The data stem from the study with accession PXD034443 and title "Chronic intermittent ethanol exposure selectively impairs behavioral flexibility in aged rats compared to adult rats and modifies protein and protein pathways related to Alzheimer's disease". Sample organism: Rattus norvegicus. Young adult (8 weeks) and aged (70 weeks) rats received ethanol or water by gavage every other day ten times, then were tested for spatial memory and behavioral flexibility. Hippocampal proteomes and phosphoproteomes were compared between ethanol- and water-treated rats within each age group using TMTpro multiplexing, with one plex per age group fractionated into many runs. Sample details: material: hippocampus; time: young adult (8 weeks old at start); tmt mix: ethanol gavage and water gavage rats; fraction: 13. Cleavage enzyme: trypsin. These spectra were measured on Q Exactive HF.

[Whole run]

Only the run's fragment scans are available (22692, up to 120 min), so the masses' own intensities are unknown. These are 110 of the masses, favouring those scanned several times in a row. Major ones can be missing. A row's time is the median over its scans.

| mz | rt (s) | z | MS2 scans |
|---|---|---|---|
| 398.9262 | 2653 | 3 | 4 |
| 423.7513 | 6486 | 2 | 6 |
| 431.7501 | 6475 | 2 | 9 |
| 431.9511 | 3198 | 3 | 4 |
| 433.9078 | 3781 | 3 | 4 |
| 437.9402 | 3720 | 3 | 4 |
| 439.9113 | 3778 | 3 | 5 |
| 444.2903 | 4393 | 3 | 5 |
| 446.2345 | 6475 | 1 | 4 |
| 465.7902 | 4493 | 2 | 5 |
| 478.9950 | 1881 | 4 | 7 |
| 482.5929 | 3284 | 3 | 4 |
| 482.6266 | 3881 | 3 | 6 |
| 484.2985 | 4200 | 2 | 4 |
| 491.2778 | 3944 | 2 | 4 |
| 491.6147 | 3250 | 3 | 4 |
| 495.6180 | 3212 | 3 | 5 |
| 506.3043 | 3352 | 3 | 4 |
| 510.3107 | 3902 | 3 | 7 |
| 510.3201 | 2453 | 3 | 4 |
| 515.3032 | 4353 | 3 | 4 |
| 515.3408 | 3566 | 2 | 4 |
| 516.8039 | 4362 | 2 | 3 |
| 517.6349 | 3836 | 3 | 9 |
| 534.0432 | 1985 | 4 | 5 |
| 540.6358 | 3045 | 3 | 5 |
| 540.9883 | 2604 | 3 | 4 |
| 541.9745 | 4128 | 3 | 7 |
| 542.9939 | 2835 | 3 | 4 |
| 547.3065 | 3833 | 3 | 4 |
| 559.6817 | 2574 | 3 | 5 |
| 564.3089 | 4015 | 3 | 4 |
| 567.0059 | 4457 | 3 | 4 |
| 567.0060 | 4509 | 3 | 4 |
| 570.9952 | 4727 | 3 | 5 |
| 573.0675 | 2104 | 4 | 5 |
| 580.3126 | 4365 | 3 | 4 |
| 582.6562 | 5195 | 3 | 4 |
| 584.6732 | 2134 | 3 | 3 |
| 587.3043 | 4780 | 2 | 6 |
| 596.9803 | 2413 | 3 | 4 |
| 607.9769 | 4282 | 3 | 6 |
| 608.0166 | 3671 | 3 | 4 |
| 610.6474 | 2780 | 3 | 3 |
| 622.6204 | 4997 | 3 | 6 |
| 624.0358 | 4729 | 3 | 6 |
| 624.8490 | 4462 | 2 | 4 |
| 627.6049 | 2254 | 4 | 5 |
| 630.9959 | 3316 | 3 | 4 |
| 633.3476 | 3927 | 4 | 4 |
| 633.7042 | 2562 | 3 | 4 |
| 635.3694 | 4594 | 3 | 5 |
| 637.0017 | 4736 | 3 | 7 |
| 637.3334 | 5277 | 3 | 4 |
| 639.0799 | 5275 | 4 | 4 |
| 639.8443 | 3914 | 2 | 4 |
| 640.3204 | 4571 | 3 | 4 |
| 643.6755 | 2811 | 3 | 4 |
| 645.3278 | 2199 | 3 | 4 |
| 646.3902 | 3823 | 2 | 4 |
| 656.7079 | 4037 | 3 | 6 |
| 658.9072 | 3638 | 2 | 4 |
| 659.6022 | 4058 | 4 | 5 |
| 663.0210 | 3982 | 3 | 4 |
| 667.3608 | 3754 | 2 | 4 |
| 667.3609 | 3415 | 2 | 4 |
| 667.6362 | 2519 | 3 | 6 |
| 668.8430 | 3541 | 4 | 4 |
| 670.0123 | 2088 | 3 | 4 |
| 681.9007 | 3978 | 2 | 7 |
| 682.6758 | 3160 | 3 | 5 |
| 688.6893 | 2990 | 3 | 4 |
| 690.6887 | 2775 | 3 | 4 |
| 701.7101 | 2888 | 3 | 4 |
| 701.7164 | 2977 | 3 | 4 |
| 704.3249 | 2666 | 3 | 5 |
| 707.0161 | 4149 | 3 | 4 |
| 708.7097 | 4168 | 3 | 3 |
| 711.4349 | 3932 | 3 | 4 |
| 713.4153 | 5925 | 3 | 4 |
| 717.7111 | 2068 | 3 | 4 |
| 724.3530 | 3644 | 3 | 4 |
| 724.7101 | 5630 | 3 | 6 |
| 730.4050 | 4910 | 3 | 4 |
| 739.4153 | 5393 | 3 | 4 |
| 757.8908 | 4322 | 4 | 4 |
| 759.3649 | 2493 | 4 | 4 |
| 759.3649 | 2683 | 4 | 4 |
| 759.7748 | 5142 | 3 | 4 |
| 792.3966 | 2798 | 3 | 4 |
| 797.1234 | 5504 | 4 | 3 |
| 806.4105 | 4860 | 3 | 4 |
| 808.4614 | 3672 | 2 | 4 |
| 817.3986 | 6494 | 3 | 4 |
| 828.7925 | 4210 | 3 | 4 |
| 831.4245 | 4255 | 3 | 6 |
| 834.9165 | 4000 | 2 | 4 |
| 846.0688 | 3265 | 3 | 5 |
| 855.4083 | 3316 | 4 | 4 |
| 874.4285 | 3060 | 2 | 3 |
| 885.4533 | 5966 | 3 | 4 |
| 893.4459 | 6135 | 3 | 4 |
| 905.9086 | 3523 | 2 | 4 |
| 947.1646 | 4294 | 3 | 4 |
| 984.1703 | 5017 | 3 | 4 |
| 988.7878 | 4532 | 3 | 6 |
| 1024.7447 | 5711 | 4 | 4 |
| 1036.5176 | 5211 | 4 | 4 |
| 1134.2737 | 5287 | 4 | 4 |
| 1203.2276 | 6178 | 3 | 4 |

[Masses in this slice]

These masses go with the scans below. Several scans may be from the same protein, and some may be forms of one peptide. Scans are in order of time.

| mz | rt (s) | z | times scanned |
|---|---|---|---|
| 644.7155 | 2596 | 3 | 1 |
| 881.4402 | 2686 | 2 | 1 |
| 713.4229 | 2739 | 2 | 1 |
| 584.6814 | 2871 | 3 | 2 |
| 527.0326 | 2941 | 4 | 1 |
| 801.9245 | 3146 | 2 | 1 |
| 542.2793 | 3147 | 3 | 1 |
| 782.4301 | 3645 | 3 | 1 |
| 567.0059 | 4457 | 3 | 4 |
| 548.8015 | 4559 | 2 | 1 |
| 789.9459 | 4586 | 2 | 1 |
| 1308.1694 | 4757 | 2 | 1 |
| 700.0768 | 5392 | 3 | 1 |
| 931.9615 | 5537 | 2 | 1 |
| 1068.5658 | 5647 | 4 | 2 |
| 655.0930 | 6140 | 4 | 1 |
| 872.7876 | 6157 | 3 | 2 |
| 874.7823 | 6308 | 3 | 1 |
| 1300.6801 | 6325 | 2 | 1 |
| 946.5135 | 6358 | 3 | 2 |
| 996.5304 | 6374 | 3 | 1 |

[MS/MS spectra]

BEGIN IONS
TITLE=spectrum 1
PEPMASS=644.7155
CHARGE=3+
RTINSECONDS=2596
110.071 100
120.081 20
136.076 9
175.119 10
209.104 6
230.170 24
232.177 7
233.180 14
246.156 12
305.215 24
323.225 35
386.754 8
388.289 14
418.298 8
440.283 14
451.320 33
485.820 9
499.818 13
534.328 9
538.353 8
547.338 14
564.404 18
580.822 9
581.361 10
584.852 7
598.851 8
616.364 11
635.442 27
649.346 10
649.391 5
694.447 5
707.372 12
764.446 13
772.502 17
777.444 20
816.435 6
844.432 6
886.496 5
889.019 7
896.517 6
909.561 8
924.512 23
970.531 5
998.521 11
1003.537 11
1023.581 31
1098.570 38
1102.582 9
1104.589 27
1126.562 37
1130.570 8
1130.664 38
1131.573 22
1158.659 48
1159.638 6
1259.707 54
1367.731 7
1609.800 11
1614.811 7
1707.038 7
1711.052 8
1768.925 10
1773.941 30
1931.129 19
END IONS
Candidate peptides:
* (tmtpro)-ATATQFVHHALK(tmtpro) [0.99]
Source protein: Ras GTPase-activating protein 1 (Rasa1, P50904)
Interpreted peaks:
110.071	imm H
451.320	y1
1023.581	b7
635.442	y3
305.215	whole tag
924.512	b6
120.081	imm F
777.444	b5
564.404	y2
772.502	y4
649.346	b9^2+
580.822	b8^2+
386.754	y4^2+
909.561	y5
896.517	a6

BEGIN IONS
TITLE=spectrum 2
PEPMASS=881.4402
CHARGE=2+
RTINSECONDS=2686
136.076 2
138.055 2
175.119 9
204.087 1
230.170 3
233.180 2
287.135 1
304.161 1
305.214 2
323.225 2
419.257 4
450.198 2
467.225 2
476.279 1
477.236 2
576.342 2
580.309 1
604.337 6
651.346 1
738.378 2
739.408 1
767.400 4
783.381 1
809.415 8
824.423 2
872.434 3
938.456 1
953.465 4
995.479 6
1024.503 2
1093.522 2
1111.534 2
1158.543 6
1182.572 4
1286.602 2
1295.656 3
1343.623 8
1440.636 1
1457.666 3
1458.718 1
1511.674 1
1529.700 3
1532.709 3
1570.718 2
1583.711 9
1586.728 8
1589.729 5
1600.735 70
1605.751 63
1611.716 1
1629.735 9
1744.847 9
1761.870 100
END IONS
Candidate peptides:
* (tmtpro)-NGQYGEASALYER [0.99]
Source protein: Mitochondrial import receptor subunit TOM34 (Tomm34, Q3KRD5)
Interpreted peaks:
1761.870	p
175.119	y1
1343.623	y12
809.415	y7
1158.543	y10
995.479	y9
604.337	b3
419.257	b1
953.465	b6
767.400	b4
1182.572	b9
872.434	p-H2O^2+
1295.656	b10
136.076	imm Y
1111.534	b8
1093.522	b8-H2O
450.198	y3-NH3
1024.503	b7
305.214	whole tag
824.423	b5
738.378	y6
1286.602	y11
467.225	y3
477.236	int ALYE
576.342	a3
476.279	b2
651.346	y5
580.309	y4
938.456	y8
1458.718	b11
287.135	y2-NH3
739.408	a4
304.161	y2

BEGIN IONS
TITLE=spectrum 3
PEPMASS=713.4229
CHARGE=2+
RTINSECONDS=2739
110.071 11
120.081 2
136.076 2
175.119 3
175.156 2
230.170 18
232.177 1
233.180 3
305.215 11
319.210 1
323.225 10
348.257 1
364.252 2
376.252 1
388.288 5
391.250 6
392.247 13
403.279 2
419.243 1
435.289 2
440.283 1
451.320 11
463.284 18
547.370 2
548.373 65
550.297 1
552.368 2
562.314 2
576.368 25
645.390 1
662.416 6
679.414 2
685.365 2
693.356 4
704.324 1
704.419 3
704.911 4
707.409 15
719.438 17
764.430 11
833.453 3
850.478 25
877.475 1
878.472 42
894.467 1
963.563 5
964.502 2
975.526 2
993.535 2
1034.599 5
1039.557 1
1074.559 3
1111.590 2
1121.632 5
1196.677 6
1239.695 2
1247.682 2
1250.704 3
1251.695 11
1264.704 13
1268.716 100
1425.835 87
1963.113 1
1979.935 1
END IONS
Candidate peptides:
* (tmtpro)-SAIMGNPK(tmtpro) [0.99]
Source protein: Hemoglobin subunit beta-1 (Hbb, P02091) (or a close relative)
Interpreted peaks:
1425.835	p
548.373	y2
878.472	b6
850.478	y5
576.368	b3
463.284	b2
719.438	y4
707.409	b4
392.247	b1
305.215	whole tag
451.320	y1
764.430	b5
662.416	y3
963.563	y6
1034.599	y7
704.911	p-NH3^2+
833.453	y5-NH3
704.419	p-H2O^2+
435.289	a2
364.252	a1
975.526	b7
679.414	a4
645.390	y3-NH3

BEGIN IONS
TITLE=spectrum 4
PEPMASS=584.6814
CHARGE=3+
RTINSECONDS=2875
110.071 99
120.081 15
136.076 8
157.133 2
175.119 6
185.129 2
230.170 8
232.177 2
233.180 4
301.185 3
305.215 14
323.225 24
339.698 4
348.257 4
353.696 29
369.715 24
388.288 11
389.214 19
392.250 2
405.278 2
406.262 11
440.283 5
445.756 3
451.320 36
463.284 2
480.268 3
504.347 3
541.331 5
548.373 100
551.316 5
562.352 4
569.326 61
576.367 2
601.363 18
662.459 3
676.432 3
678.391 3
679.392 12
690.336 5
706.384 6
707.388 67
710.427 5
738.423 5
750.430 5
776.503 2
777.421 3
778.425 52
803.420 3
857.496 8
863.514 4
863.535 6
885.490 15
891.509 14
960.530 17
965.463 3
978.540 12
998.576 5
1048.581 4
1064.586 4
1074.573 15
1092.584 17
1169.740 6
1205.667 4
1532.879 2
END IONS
Candidate peptides:
* (tmtpro)-TYHALSNLPK(tmtpro) [0.99]
Source protein: 26S proteasome non-ATPase regulatory subunit 11 (Psmd11, F1LMZ8)
Interpreted peaks:
548.373	y2
110.071	imm H
569.326	b2
451.320	y1
353.696	b3^2+
389.214	b4^2+
305.215	whole tag
406.262	b1
136.076	imm Y
706.384	b3
541.331	a2
551.316	b2-H2O
777.421	b4
480.268	b6-H2O^2+
445.756	b5^2+
678.391	a3
157.133	int AL-CO
185.129	int AL

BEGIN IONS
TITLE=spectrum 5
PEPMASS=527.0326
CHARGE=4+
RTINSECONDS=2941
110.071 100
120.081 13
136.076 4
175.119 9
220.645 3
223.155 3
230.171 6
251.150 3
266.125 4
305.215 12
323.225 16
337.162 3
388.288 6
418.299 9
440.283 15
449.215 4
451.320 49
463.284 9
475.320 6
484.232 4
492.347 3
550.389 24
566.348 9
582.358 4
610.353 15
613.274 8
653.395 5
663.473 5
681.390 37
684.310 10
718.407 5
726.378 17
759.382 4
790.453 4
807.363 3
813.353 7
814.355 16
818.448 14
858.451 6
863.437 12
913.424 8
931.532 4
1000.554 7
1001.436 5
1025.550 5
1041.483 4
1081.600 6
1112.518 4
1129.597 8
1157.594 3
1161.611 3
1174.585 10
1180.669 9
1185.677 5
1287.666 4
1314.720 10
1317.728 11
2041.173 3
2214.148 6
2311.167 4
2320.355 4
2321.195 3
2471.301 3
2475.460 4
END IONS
Candidate peptides:
* (tmtpro)-GTFAHLS(-h2o)ELHC(cam)DK(tmtpro) [0.65]
* (tmtpro)-GTFAHLSE(-h2o)LHC(cam)DK(tmtpro) [0.25]
Source protein: Hemoglobin subunit beta-1 (Hbb, P02091) (or a close relative)
Interpreted peaks (best match):
110.071	imm H
451.320	y1
681.390	b4
726.378	y3
610.353	b3
818.448	b5
120.081	imm F
305.215	whole tag
863.437	y4
1174.585	y7
566.348	y2
463.284	b2
1129.597	b8
1000.554	b7
653.395	a4
790.453	a5
582.358	a3
449.215	int HLS(-h2o)E
931.532	b6
1287.666	y8
251.150	int HL
223.155	int HL-CO

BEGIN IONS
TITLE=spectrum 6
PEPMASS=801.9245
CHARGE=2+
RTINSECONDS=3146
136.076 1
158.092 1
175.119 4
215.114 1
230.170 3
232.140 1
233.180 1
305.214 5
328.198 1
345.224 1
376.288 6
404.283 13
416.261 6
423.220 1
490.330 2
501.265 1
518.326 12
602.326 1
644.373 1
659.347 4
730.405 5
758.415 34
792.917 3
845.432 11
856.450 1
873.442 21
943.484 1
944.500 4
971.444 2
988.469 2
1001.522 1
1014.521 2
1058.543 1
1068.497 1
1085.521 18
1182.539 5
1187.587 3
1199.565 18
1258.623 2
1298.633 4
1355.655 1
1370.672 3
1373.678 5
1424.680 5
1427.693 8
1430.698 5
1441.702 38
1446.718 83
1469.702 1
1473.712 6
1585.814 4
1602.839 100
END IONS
Candidate peptides:
* (tmtpro)-VNPDDVGGEALGR [0.99]
Source protein: Hemoglobin subunit beta-1 (Hbb, P02091) (or a close relative)
Interpreted peaks:
1602.839	p
758.415	y8
873.442	y9
1199.565	y12
1085.521	y11
404.283	b1
518.326	b2
845.432	b5
376.288	a1
416.261	y4
1182.539	y12-NH3
730.405	b4
305.214	whole tag
659.347	y7
944.500	b6
175.119	y1
1187.587	b9
792.917	p-H2O^2+
1258.623	b10
988.469	y10
971.444	y10-NH3
490.330	a2
215.114	y2-NH3
602.326	y6
232.140	y2
1068.497	y11-NH3
158.092	y1-NH3
345.224	y3
328.198	y3-NH3
1058.543	b8
1001.522	b7

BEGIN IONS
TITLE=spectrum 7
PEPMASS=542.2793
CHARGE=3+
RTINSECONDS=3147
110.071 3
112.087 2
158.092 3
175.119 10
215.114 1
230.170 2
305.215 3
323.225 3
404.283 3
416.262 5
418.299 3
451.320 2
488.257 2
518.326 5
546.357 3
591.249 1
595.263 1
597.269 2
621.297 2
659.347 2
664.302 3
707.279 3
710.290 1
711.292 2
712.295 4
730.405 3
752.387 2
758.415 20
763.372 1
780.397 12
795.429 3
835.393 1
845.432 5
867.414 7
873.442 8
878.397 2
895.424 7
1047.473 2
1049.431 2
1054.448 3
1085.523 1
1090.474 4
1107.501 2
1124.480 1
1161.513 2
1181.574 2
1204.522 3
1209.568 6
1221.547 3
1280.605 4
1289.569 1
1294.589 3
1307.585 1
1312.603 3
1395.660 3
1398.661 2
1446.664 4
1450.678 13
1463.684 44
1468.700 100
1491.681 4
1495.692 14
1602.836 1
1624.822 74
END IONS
Compared with scan 6, this peptide measures about 21.98 Da heavier. The peaks in common include that scan's b1, b2, b4, y1, y4, y7 and y8. Moved by the same mass: scan 6's b5 to 867.414, b9 to 1209.568, b10 to 1280.605, y9 to 895.424, y11 to 1107.501.
Candidate peptides:
* (tmtpro)-VNPDDVGGEALGR and a sodium ion in place of a proton (+21.982 Da), position not fixed by the fragments [0.90]
Source protein: Hemoglobin subunit beta-1 (Hbb, P02091) (or a close relative)
Interpreted peaks:
1624.822	p
758.415	y8
175.119	y1
895.424	y9
867.414	b5
1209.568	b9
416.262	y4
518.326	b2
1280.605	b10
1090.474	y11-NH3
1204.522	y12-NH3
404.283	b1
730.405	b4
305.215	whole tag
1221.547	y12
158.092	y1-NH3
659.347	y7
112.087	imm R-NH3
1107.501	y11
1181.574	a9
878.397	y9-NH3
215.114	y2-NH3

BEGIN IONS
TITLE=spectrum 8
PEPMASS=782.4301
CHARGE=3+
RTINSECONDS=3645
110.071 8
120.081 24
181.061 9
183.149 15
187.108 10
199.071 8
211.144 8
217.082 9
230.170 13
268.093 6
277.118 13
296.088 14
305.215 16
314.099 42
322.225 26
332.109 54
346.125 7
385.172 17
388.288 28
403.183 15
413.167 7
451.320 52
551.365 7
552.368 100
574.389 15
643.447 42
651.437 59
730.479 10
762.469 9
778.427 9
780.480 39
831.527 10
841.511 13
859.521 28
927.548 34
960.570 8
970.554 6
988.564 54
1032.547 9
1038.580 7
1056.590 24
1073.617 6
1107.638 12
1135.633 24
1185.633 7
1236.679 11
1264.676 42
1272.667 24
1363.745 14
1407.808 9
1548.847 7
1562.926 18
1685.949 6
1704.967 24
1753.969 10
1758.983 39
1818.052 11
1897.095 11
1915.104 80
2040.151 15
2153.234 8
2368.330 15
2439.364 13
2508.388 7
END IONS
Candidate peptides:
* ESDVPLK(tmtpro)SEEFEVTK(tmtpro) [0.99]
Source protein: Myeloid-derived growth factor (Mydgf, A0A8I5ZTQ0)
Interpreted peaks:
552.368	y2
1915.104	y11
651.437	y3
988.564	int PLK(tmtpro)SEE
332.109	b3
451.320	y1
314.099	b3-H2O
643.447	int PLK(tmtpro)
780.480	y4
927.548	y5
859.521	int PLK(tmtpro)SE
1704.967	y9
1056.590	y6
120.081	imm F
1272.667	y8
305.215	whole tag
183.149	int PL-CO
277.118	int EF
1818.052	y10
1897.095	y11-H2O
730.479	int PLK(tmtpro)S
778.427	int K(tmtpro)SEE
762.469	y4-H2O
217.082	b2
199.071	b2-H2O
211.144	int PL
1185.633	y7
1038.580	y6-H2O
413.167	b4-H2O
346.125	int SEE
1073.617	b7

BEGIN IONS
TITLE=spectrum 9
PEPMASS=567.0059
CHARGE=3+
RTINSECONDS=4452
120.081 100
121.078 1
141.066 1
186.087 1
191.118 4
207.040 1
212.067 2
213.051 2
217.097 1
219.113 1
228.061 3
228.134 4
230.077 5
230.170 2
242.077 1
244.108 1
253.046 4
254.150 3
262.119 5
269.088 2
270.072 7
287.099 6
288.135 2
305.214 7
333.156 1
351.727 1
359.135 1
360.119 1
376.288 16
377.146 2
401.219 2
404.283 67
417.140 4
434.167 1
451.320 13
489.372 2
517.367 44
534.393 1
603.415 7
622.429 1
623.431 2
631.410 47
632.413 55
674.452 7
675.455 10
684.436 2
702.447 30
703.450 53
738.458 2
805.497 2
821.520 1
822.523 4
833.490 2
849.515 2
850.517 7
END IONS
Candidate peptides:
* (tmtpro)-VINAFNDGLK(tmtpro) [0.99]
Source protein: Hemoglobin subunit beta-1 (Hbb, P02091) (or a close relative)
Interpreted peaks:
120.081	imm F
404.283	b1
631.410	b3
517.367	b2
702.447	b4
376.288	a1
451.320	y1
674.452	a4
305.214	whole tag
603.415	a3
287.099	int NDG
230.077	int ND
262.119	int FN
228.134	int IN
191.118	int AF-CO
377.146	int FND
489.372	a2
684.436	b4-H2O
849.515	b5
186.087	int NA
333.156	int NAF
219.113	int AF
821.520	a5
434.167	int FNDG

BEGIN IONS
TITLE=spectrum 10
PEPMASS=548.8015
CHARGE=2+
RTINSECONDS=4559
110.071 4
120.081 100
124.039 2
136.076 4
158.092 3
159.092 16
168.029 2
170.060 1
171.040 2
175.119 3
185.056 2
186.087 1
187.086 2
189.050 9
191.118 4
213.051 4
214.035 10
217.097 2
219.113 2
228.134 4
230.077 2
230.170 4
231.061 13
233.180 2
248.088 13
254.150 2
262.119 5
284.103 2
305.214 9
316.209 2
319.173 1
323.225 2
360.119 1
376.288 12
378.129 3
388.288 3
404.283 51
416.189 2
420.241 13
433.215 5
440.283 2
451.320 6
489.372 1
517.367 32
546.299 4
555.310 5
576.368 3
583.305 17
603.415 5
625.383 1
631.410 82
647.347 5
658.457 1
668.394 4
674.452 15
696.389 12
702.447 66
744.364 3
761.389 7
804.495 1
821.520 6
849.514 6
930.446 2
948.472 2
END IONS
Relative to scan 9, the neutral mass is about 602.41 Da lighter. Recurring here: that scan's b1, b2, b3, b4 and b5.
Candidate peptides:
* (tmtpro)-VINAFND [0.90]
Source protein: Hemoglobin subunit beta-1 (Hbb, P02091) (or a close relative)
Interpreted peaks:
120.081	imm F
631.410	b3
702.447	b4
404.283	b1
517.367	b2
674.452	a4
248.088	y2
231.061	y2-NH3
376.288	a1
305.214	whole tag
849.514	b5
821.520	a5
603.415	a3
262.119	int FN
191.118	int AF-CO
228.134	int IN
158.092	int NA-CO
378.129	y3-NH3
230.077	y2-H2O
219.113	int AF
489.372	a2
186.087	int NA

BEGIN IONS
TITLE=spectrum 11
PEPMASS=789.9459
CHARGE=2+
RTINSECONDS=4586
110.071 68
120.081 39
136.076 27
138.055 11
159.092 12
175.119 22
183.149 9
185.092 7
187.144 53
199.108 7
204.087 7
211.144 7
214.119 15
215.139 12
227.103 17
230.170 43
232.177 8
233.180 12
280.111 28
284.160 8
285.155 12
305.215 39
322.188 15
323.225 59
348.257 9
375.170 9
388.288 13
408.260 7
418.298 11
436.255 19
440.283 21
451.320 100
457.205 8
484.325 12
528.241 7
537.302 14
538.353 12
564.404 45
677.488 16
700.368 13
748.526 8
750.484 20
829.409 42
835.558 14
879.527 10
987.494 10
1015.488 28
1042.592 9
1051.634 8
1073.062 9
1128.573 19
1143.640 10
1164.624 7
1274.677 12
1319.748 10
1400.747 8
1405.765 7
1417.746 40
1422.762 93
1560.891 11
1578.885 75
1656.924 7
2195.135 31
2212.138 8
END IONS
Candidate peptides:
* (tmtpro)-MTYEWLK(tmtpro) [0.99]
Source protein: Mitochondrial carnitine/acylcarnitine carrier protein (Slc25a20, P97521)
Interpreted peaks:
451.320	y1
1578.885	p
564.404	y2
829.409	b4
305.215	whole tag
1015.488	b5
136.076	imm Y
750.484	y3
436.255	b1
1128.573	b6
537.302	b2
700.368	b3
159.092	imm W
987.494	a5
879.527	y4
1143.640	y6
1042.592	y5
408.260	a1

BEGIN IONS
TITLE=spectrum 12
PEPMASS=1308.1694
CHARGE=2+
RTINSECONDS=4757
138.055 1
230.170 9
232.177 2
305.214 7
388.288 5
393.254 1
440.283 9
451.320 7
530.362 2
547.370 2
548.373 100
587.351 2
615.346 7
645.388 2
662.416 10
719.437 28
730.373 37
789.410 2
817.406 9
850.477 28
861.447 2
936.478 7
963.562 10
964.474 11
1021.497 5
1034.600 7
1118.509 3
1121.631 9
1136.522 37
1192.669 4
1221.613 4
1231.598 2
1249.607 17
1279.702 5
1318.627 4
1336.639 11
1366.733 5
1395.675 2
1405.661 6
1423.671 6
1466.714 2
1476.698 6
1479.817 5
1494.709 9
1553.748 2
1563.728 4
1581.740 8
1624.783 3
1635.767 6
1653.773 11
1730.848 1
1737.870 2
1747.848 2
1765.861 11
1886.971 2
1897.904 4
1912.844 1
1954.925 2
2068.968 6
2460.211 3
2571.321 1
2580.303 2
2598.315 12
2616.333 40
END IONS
Relative to scan 3, this peptide measures about 1189.49 Da heavier. Recurring here: scan 3's y1, y2, y3, y4, y5, y6 and y7. Shifted by that mass: scan 3's b1 to 1581.740 (b12 here), b3 to 1765.861 (b14 here).
Candidate peptides:
* (tmtpro)-YFDSFGDLSSASAIMGNPK(tmtpro) [0.99]
Source protein: Hemoglobin subunit beta-1 (Hbb, P02091) (or a close relative)
Interpreted peaks:
548.373	y2
1136.522	b7
730.373	b3
850.477	y5
719.437	y4
1249.607	b8
1336.639	b9
964.474	b5
1765.861	b14
662.416	y3
963.562	y6
1121.631	y8
817.406	b4
440.283	a1
1494.709	b11
1581.740	b12
936.478	a5
451.320	y1
615.346	b2
1034.600	y7
305.214	whole tag
1423.671	b10
1476.698	b11-H2O
1405.661	b10-H2O
1366.733	y11
1021.497	b6
1279.702	y10
1479.817	y12
1192.669	y9
1318.627	b9-H2O
1563.728	b12-H2O
1221.613	a8
1118.509	b7-H2O
1466.714	a11
645.388	y3-NH3
587.351	a2
1395.675	a10
1737.870	a14
789.410	y13-NH3^2+
1231.598	b8-H2O
1553.748	a12
530.362	y2-H2O
1747.848	b14-H2O

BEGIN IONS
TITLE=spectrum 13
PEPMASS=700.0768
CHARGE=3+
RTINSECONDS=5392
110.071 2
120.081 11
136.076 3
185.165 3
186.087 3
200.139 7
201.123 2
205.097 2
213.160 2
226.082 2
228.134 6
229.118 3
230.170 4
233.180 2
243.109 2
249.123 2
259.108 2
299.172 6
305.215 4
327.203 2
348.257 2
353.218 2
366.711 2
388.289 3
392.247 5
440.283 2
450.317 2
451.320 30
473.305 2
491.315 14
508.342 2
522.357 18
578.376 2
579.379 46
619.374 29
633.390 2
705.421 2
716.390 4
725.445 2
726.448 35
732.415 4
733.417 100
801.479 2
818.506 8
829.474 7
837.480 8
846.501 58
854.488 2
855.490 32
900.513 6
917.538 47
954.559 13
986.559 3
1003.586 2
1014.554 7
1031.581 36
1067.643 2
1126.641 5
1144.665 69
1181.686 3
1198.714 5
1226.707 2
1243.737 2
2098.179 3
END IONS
Candidate peptides:
* (tmtpro)-SVQNLANLVEFGAK(tmtpro) [0.99]
Source protein: Ras GTPase-activating protein 1 (Rasa1, P50904)
Interpreted peaks:
733.417	b4
1144.665	b8
846.501	b5
917.538	b6
579.379	y3
1031.581	b7
726.448	y4
855.490	y5
451.320	y1
619.374	b3
522.357	y2
491.315	b2
954.559	y6
120.081	imm F
818.506	a5
837.480	y5-H2O
829.474	b5-NH3
200.139	int VQ-CO
1014.554	b7-NH3
228.134	int VQ
299.172	int NLA
900.513	b6-NH3
392.247	b1
305.215	whole tag
716.390	b4-NH3
229.118	int VE
186.087	int AN
1181.686	y8
185.165	int LV-CO
1226.707	b9-NH3
1243.737	b9
1003.586	a7
213.160	int LV
327.203	int NLV
705.421	a4
243.109	int QN
201.123	int VE-CO
473.305	b2-H2O
205.097	int FG
1067.643	y7

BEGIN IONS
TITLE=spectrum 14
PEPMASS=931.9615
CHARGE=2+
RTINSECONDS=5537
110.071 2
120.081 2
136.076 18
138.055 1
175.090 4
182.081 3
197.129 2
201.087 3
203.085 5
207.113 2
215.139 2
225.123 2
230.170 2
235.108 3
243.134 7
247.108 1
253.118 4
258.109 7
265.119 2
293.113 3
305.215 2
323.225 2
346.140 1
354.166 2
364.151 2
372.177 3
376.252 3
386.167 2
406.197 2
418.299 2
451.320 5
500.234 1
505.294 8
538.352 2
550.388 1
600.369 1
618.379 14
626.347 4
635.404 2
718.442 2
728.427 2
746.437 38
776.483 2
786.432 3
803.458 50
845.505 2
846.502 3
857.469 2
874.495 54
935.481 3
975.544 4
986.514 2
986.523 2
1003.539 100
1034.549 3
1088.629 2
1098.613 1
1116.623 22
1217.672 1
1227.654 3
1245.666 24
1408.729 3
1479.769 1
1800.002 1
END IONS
Candidate peptides:
* (tmtpro)-AELQGAEIEYAMAY [0.99]
Source protein: Myeloid-derived growth factor (Mydgf, A0A8I5ZTQ0)
Interpreted peaks:
1003.539	b7
874.495	b6
803.458	b5
746.437	b4
1245.666	b9
1116.623	b8
136.076	imm Y
618.379	b3
505.294	b2
243.134	int EL
258.109	int GAE
203.085	int AM
175.090	int AM-CO
253.118	y2
975.544	a7
376.252	b1
235.108	y2-H2O
201.087	int AE
182.081	y1
846.502	a6
1227.654	b9-H2O
293.113	int EY
1408.729	b10
372.177	int EIE
786.432	b5-NH3
364.151	int EYA
215.139	int EL-CO
857.469	b6-NH3
728.427	b4-H2O
265.119	int EY-CO
1088.629	a8
305.215	whole tag
225.123	int EL-H2O
986.514	b7-NH3
386.167	int QGAE
354.166	int EIE-H2O
406.197	int IEY
718.442	a4
1098.613	b8-H2O
1479.769	b11
600.369	b3-H2O
1217.672	a9
346.140	int EYA-H2O

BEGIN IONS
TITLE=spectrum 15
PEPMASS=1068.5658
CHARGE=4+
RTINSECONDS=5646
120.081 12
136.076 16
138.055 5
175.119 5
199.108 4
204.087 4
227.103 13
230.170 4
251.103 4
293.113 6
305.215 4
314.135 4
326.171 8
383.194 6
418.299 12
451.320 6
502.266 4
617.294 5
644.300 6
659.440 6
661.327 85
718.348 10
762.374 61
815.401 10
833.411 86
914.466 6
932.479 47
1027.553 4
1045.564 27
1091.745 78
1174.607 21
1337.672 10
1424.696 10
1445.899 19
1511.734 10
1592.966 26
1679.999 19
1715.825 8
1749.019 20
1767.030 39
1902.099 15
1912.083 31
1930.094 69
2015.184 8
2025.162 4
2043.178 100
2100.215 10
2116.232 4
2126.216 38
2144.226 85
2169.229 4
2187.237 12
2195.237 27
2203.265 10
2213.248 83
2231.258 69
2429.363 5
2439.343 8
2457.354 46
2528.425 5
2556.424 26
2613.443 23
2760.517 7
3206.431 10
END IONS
Candidate peptides:
* (tmtpro)-IQLK(tmtpro)PEQFSSYLTSPEVGFSSYELVATPSNTSR [0.99]
Source protein: RNA methyltransferase (LOC304361, A6IZZ7)
Interpreted peaks:
2043.178	b12
833.411	y8
2144.226	b13
661.327	y6
2213.248	b14-H2O
1091.745	b4
2231.258	b14
1930.094	b11
762.374	y7
932.479	y9
2457.354	b16
1767.030	b10
2126.216	b13-H2O
1912.083	b11-H2O
1045.564	y10
1592.966	b8
2556.424	b17
2613.443	b18
1174.607	y11
1749.019	b10-H2O
1679.999	b9
1445.899	b7
136.076	imm Y
1902.099	a11
227.103	int PE
120.081	imm F
418.299	b1
2203.265	a14
815.401	y8-H2O
1337.672	y12
1424.696	y13
1511.734	y14
2439.343	b16-H2O
2015.184	a12
1715.825	y16
326.171	int PEV
2760.517	b19
293.113	int YE
383.194	int PEVG
914.466	y9-H2O
644.300	y6-NH3
659.440	b3
617.294	int PEVGFS
2528.425	a17
2429.363	a16
175.119	y1
2116.232	a13
314.135	int SPE
199.108	int TP
1027.553	y10-H2O
2025.162	b12-H2O
305.215	whole tag
251.103	int SY

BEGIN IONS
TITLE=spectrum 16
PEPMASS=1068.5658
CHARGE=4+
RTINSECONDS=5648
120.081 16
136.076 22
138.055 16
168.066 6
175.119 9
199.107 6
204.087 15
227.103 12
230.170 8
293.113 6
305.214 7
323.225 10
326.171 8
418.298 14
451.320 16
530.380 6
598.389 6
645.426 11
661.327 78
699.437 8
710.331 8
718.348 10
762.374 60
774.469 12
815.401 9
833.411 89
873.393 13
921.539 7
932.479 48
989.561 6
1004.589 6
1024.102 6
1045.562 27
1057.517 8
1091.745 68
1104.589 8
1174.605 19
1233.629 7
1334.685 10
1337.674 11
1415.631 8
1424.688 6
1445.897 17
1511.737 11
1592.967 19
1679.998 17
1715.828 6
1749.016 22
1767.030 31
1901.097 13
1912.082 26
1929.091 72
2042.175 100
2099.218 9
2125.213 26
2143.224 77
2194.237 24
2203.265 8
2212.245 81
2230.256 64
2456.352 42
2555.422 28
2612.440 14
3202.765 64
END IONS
The same precursor as scan 15 and at about the same time. Recurring here: scan 15's y7, y8, y9, y10, y11, y12, y14 and y16.
Candidate peptides:
* (tmtpro)-IQLK(tmtpro)PEQFSSYLTSPEVGFSSYELVATPSNTSR [0.99]
Source protein: RNA methyltransferase (LOC304361, A6IZZ7)
Interpreted peaks:
833.411	y8
661.327	y6
1091.745	b4
762.374	y7
932.479	y9
1767.030	b10
1045.562	y10
1912.082	b11-H2O
136.076	imm Y
1749.016	b10-H2O
1174.605	y11
1592.967	b8
1445.897	b7
1679.998	b9
120.081	imm F
418.298	b1
227.103	int PE
1337.674	y12
1511.737	y14
175.119	y1
815.401	y8-H2O
326.171	int PEV
305.214	whole tag
199.107	int TP
293.113	int YE
1715.828	y16

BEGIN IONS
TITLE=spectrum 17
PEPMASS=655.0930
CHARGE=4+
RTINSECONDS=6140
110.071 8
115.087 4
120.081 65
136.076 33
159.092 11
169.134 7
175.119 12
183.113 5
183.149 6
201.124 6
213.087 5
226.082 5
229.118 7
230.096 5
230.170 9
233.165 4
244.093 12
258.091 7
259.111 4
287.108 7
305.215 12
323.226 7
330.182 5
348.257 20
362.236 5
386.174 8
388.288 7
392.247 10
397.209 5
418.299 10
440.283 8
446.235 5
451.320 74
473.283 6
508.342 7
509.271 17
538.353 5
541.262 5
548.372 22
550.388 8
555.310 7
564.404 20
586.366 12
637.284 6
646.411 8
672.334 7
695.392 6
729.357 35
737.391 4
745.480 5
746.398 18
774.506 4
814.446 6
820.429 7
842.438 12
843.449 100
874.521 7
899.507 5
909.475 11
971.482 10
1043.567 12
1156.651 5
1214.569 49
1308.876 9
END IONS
Candidate peptides:
* (tmtpro)-GM(ox)YGIENEVFLSLPC(cam)ILNAR picked at isotope +1 [0.99]
Source protein: L-lactate dehydrogenase B chain (Ldhb, P42123)
Interpreted peaks:
843.449	y7
120.081	imm F
1214.569	b8
729.357	b4
136.076	imm Y
746.398	y6
509.271	b2
842.438	b5
586.366	y5
305.215	whole tag
1043.567	y9
175.119	y1
244.093	int EN
971.482	b6
258.091	int PC(cam)
672.334	b3
229.118	int EV
814.446	a5
473.283	y4
201.124	int LS
362.236	b1
226.082	int EN-H2O
230.096	int PC(cam)-CO
1156.651	y10
183.113	int LS-H2O

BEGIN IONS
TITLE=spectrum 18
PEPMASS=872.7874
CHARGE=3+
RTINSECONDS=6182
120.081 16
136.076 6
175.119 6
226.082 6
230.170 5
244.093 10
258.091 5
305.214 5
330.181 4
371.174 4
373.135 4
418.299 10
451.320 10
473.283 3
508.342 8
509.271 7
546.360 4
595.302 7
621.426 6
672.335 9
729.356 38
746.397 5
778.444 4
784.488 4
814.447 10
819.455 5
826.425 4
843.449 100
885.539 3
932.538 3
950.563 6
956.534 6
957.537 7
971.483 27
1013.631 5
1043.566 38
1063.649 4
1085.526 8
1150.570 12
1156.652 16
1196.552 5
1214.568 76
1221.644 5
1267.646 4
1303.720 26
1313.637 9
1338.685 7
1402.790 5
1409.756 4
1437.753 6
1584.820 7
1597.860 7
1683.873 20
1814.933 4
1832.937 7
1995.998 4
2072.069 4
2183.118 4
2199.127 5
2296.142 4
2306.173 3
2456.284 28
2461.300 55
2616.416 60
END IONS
Candidate peptides:
* (tmtpro)-GM(ox)YGIENEVFLSLPC(cam)ILNAR [0.99]
Source protein: L-lactate dehydrogenase B chain (Ldhb, P42123)
Interpreted peaks:
843.449	y7
1214.568	b8
729.356	b4
1043.566	y9
971.483	b6
1303.720	y11
120.081	imm F
1156.652	y10
1150.570	b8-CH4SO
244.093	int EN
672.335	b3
1313.637	b9
1085.526	b7
509.271	b2
226.082	int EN-H2O
956.534	y8
175.119	y1
136.076	imm Y
258.091	int PC(cam)
1402.790	y12
1196.552	b8-H2O
305.214	whole tag
746.397	y6
778.444	b5-CH4SO
371.174	int LPC(cam)
826.425	y7-NH3
373.135	int ENE
473.283	y4

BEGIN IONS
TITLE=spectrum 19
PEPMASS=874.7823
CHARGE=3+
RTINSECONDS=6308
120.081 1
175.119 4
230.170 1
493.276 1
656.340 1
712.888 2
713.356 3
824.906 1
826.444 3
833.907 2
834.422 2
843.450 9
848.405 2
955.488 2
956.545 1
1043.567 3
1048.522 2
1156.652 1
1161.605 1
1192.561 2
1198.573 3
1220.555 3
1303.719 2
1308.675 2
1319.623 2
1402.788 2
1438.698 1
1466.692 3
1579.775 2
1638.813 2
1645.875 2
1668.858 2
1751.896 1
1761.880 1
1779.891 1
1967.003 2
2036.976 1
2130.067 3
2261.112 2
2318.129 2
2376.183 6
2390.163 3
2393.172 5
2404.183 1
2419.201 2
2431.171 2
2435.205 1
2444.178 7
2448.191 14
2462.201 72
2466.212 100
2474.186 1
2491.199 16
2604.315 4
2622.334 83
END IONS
Against scan 18, the neutral mass is about 5.98 Da heavier. Shared peaks include that scan's y1, y7, y9, y10, y11 and y12. Shifted by that mass: scan 18's b8 to 1220.555, b9 to 1319.623.
Candidate peptides:
* (tmtpro)-GMYGIENEVFLSLPC(cam)ILNAR and a sodium ion in place of a proton (+21.982 Da), position not fixed by the fragments [0.90]
Source protein: L-lactate dehydrogenase B chain (Ldhb, P42123)
Interpreted peaks:
2622.334	p
843.450	y7
175.119	y1
1466.692	b10
826.444	b5
1220.555	b8
1043.567	y9
2130.067	y18
713.356	b4
1402.788	y12
1967.003	y17
955.488	b6
1579.775	b11
1319.623	b9
2261.112	y19
1192.561	a8
1303.719	y11
1751.896	a13
120.081	imm F
2036.976	b15
1779.891	b13
1156.652	y10
1761.880	b13-H2O
493.276	b2
1438.698	a10
656.340	b3

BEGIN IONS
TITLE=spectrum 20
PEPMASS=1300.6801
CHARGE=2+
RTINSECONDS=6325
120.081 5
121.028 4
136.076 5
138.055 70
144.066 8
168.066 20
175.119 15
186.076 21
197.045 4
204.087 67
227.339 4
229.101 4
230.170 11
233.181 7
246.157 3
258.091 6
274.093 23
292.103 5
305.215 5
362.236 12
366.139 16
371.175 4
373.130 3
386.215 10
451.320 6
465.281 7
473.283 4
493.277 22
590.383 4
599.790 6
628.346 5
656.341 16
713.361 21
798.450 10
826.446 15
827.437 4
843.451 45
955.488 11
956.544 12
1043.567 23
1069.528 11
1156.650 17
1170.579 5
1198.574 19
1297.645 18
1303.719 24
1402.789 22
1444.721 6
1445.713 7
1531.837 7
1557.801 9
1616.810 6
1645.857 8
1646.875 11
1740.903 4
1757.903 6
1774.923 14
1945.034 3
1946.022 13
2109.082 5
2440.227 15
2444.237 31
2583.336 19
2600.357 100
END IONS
Relative to scan 18, the neutral mass is about 15.99 Da lighter. The peaks in common include that scan's y1, y4, y7, y8, y9, y10, y11 and y12. Moved by the same mass: that scan's b2 to 493.277, b3 to 656.341, b4 to 713.361, b6 to 955.488, b7 to 1069.528.
Candidate peptides:
* (tmtpro)-GMYGIENEVFLSLPC(cam)ILNAR [0.99]
Source protein: L-lactate dehydrogenase B chain (Ldhb, P42123)
Interpreted peaks:
2600.357	p
843.451	y7
1303.719	y11
1043.567	y9
493.277	b2
1402.789	y12
713.361	b4
1198.574	b8
1297.645	b9
1156.650	y10
656.341	b3
175.119	y1
826.446	b5
1774.923	y15
956.544	y8
362.236	b1
955.488	b6
1069.528	b7
798.450	a5
1557.801	b11
1531.837	y13
465.281	a2
1445.713	b10 isotope
1757.903	b13
1444.721	b10
258.091	int PC(cam)
120.081	imm F
628.346	a3
305.215	whole tag
1170.579	a8
136.076	imm Y
473.283	y4
371.175	int LPC(cam)
246.157	y2
1945.034	y17

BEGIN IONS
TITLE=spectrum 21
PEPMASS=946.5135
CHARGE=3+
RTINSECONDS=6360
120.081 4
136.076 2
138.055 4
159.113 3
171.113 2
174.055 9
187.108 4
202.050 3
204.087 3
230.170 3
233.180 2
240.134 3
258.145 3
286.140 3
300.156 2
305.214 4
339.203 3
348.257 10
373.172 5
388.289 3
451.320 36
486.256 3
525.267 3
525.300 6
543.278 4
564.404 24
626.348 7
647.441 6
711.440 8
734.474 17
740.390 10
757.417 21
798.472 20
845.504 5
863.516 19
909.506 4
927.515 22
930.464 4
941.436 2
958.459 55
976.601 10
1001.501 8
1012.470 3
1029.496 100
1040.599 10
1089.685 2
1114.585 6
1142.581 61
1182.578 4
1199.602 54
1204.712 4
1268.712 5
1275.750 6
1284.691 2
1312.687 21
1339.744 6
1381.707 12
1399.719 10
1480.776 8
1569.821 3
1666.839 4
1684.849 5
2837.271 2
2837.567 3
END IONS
Candidate peptides:
* (tmtpro)-GYTNW(diox)AIGLSVADLIESM(ox)LK(tmtpro) [0.90]
Source protein: L-lactate dehydrogenase B chain (Ldhb, P42123)
Interpreted peaks:
1029.496	b6
1142.581	b7
958.459	b5
1199.602	b8
451.320	y1
564.404	y2
927.515	y5
1312.687	b9
798.472	y4
863.516	y5-CH4SO
734.474	y4-CH4SO
1381.707	b10-H2O
1040.599	y6
1399.719	b10
740.390	b4
976.601	y6-CH4SO
1480.776	b11-H2O
1001.501	a6
711.440	y3
626.348	b3
647.441	y3-CH4SO
1114.585	a7
525.300	b2
1275.750	y9-CH4SO
1339.744	y9
373.172	int SVAD
1684.849	b13
1268.712	y8
930.464	a5
1204.712	y8-CH4SO
909.506	y5-H2O
1182.578	b8-NH3
305.214	whole tag
187.108	int SV
1666.839	b13-H2O
240.134	int GLS-H2O
258.145	int GLS
1012.470	b6-NH3
159.113	int SV-CO
1569.821	b12
286.140	int VAD
300.156	int ADL
136.076	imm Y
171.113	int IG
1089.685	y7-CH4SO
941.436	b5-NH3
1284.691	a9

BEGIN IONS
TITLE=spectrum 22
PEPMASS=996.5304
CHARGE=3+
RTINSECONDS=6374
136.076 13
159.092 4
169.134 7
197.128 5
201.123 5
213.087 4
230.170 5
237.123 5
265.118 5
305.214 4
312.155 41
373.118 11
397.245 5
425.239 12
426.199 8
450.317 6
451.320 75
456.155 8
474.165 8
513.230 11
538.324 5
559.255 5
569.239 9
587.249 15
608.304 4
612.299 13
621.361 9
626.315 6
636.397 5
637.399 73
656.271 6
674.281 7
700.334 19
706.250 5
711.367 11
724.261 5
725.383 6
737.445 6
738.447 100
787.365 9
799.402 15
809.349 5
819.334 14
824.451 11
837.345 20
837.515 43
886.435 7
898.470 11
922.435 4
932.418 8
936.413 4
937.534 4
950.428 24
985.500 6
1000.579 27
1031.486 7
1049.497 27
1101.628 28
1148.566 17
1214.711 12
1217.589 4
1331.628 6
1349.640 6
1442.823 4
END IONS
Candidate peptides:
* YSPDC(cam)TIIVVSNPVDILTYVTWK(tmtpro) [0.99]
Source protein: L-lactate dehydrogenase B chain (Ldhb, P42123)
Interpreted peaks:
738.447	y3
451.320	y1
637.399	y2
837.515	y4
312.155	int PVD
1101.628	y6
1049.497	b9
1000.579	y5
950.428	b8
837.345	b7
700.334	int PDC(cam)TII
1148.566	b10
587.249	int PDC(cam)TI
819.334	b7-H2O
136.076	imm Y
1214.711	y7
425.239	int PVDI
373.118	int PDC(cam)
932.418	b8-H2O
426.199	int NPVD
474.165	int PDC(cam)T
1031.486	b9-H2O
169.134	int PV-CO
1349.640	b12
1331.628	b12-H2O
237.123	int TY-CO
809.349	a7
724.261	b6
706.250	b6-H2O
538.324	int PVDIL
197.128	int PV
265.118	int TY
201.123	int VT
1442.823	y9
213.087	int PD
305.214	whole tag
922.435	a8
1217.589	b11-H2O
159.092	imm W

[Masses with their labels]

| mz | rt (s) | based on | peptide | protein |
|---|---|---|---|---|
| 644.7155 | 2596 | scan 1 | (tmtpro)-ATATQFVHHALK(tmtpro) | Rasa1 |
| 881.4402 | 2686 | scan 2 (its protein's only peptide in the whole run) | (tmtpro)-NGQYGEASALYER | Tomm34 (rests on one peptide) |
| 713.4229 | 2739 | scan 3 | (tmtpro)-SAIMGNPK(tmtpro) | Hbb (or a close relative) |
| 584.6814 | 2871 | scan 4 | (tmtpro)-TYHALSNLPK(tmtpro) | Psmd11 |
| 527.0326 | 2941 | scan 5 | (tmtpro)-GTFAHLS(-h2o)ELHC(cam)DK(tmtpro) (site uncertain) | Hbb (or a close relative) |
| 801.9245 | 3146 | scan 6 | (tmtpro)-VNPDDVGGEALGR | Hbb (or a close relative) |
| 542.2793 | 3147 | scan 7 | (tmtpro)-VNPDDVGGEALGR with a sodium ion in place of a proton (+21.982 Da); the site is not settled | Hbb (or a close relative) |
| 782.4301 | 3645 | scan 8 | ESDVPLK(tmtpro)SEEFEVTK(tmtpro) | Mydgf |
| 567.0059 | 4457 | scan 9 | (tmtpro)-VINAFNDGLK(tmtpro) | Hbb (or a close relative) |
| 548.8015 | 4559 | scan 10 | (tmtpro)-VINAFND | Hbb (or a close relative) |
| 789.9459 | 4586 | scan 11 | (tmtpro)-MTYEWLK(tmtpro) | Slc25a20 |
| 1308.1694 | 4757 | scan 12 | (tmtpro)-YFDSFGDLSSASAIMGNPK(tmtpro) | Hbb (or a close relative) |
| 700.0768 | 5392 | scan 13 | (tmtpro)-SVQNLANLVEFGAK(tmtpro) | Rasa1 |
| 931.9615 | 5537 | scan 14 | (tmtpro)-AELQGAEIEYAMAY | Mydgf |
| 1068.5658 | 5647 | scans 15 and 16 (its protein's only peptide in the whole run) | (tmtpro)-IQLK(tmtpro)PEQFSSYLTSPEVGFSSYELVATPSNTSR | RNA methyltransferase (A6IZZ7) (rests on one peptide) |
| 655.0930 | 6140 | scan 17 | (tmtpro)-GM(ox)YGIENEVFLSLPC(cam)ILNAR picked at isotope +1 | Ldhb |
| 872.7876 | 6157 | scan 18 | (tmtpro)-GM(ox)YGIENEVFLSLPC(cam)ILNAR | Ldhb |
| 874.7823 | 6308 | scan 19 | (tmtpro)-GMYGIENEVFLSLPC(cam)ILNAR, carrying a sodium ion in place of a proton (+21.982 Da) at an undetermined site | Ldhb |
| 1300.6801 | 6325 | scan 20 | (tmtpro)-GMYGIENEVFLSLPC(cam)ILNAR | Ldhb |
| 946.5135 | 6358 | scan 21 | (tmtpro)-GYTNW(diox)AIGLSVADLIESM(ox)LK(tmtpro) | Ldhb |
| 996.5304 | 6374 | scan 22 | YSPDC(cam)TIIVVSNPVDILTYVTWK(tmtpro) | Ldhb |

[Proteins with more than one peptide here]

- Scans 1 and 13: 2 peptides of Ras GTPase-activating protein 1 (Rasa1, P50904). These scans cover residues 795-806 and 927-940 of its 1038 residues.
- Scans 3, 5, 6, 7, 9, 10 and 12: 6 peptides of Hemoglobin subunit beta-1 (Hbb, P02091). These scans cover residues 19-31, 42-60, 68-77 and 84-96 of its 147 residues. 3 of the peptides could also come from a close relative.
- Scans 8 and 14: 2 peptides of Myeloid-derived growth factor (Mydgf, A0A8I5ZTQ0). These scans cover residues 103-116 and 124-138 of its 166 residues.
- Scans 17, 18, 19, 20, 21 and 22: 3 peptides of L-lactate dehydrogenase B chain (Ldhb, P42123). These scans cover residues 128-150, 247-266 and 280-299 of its 334 residues.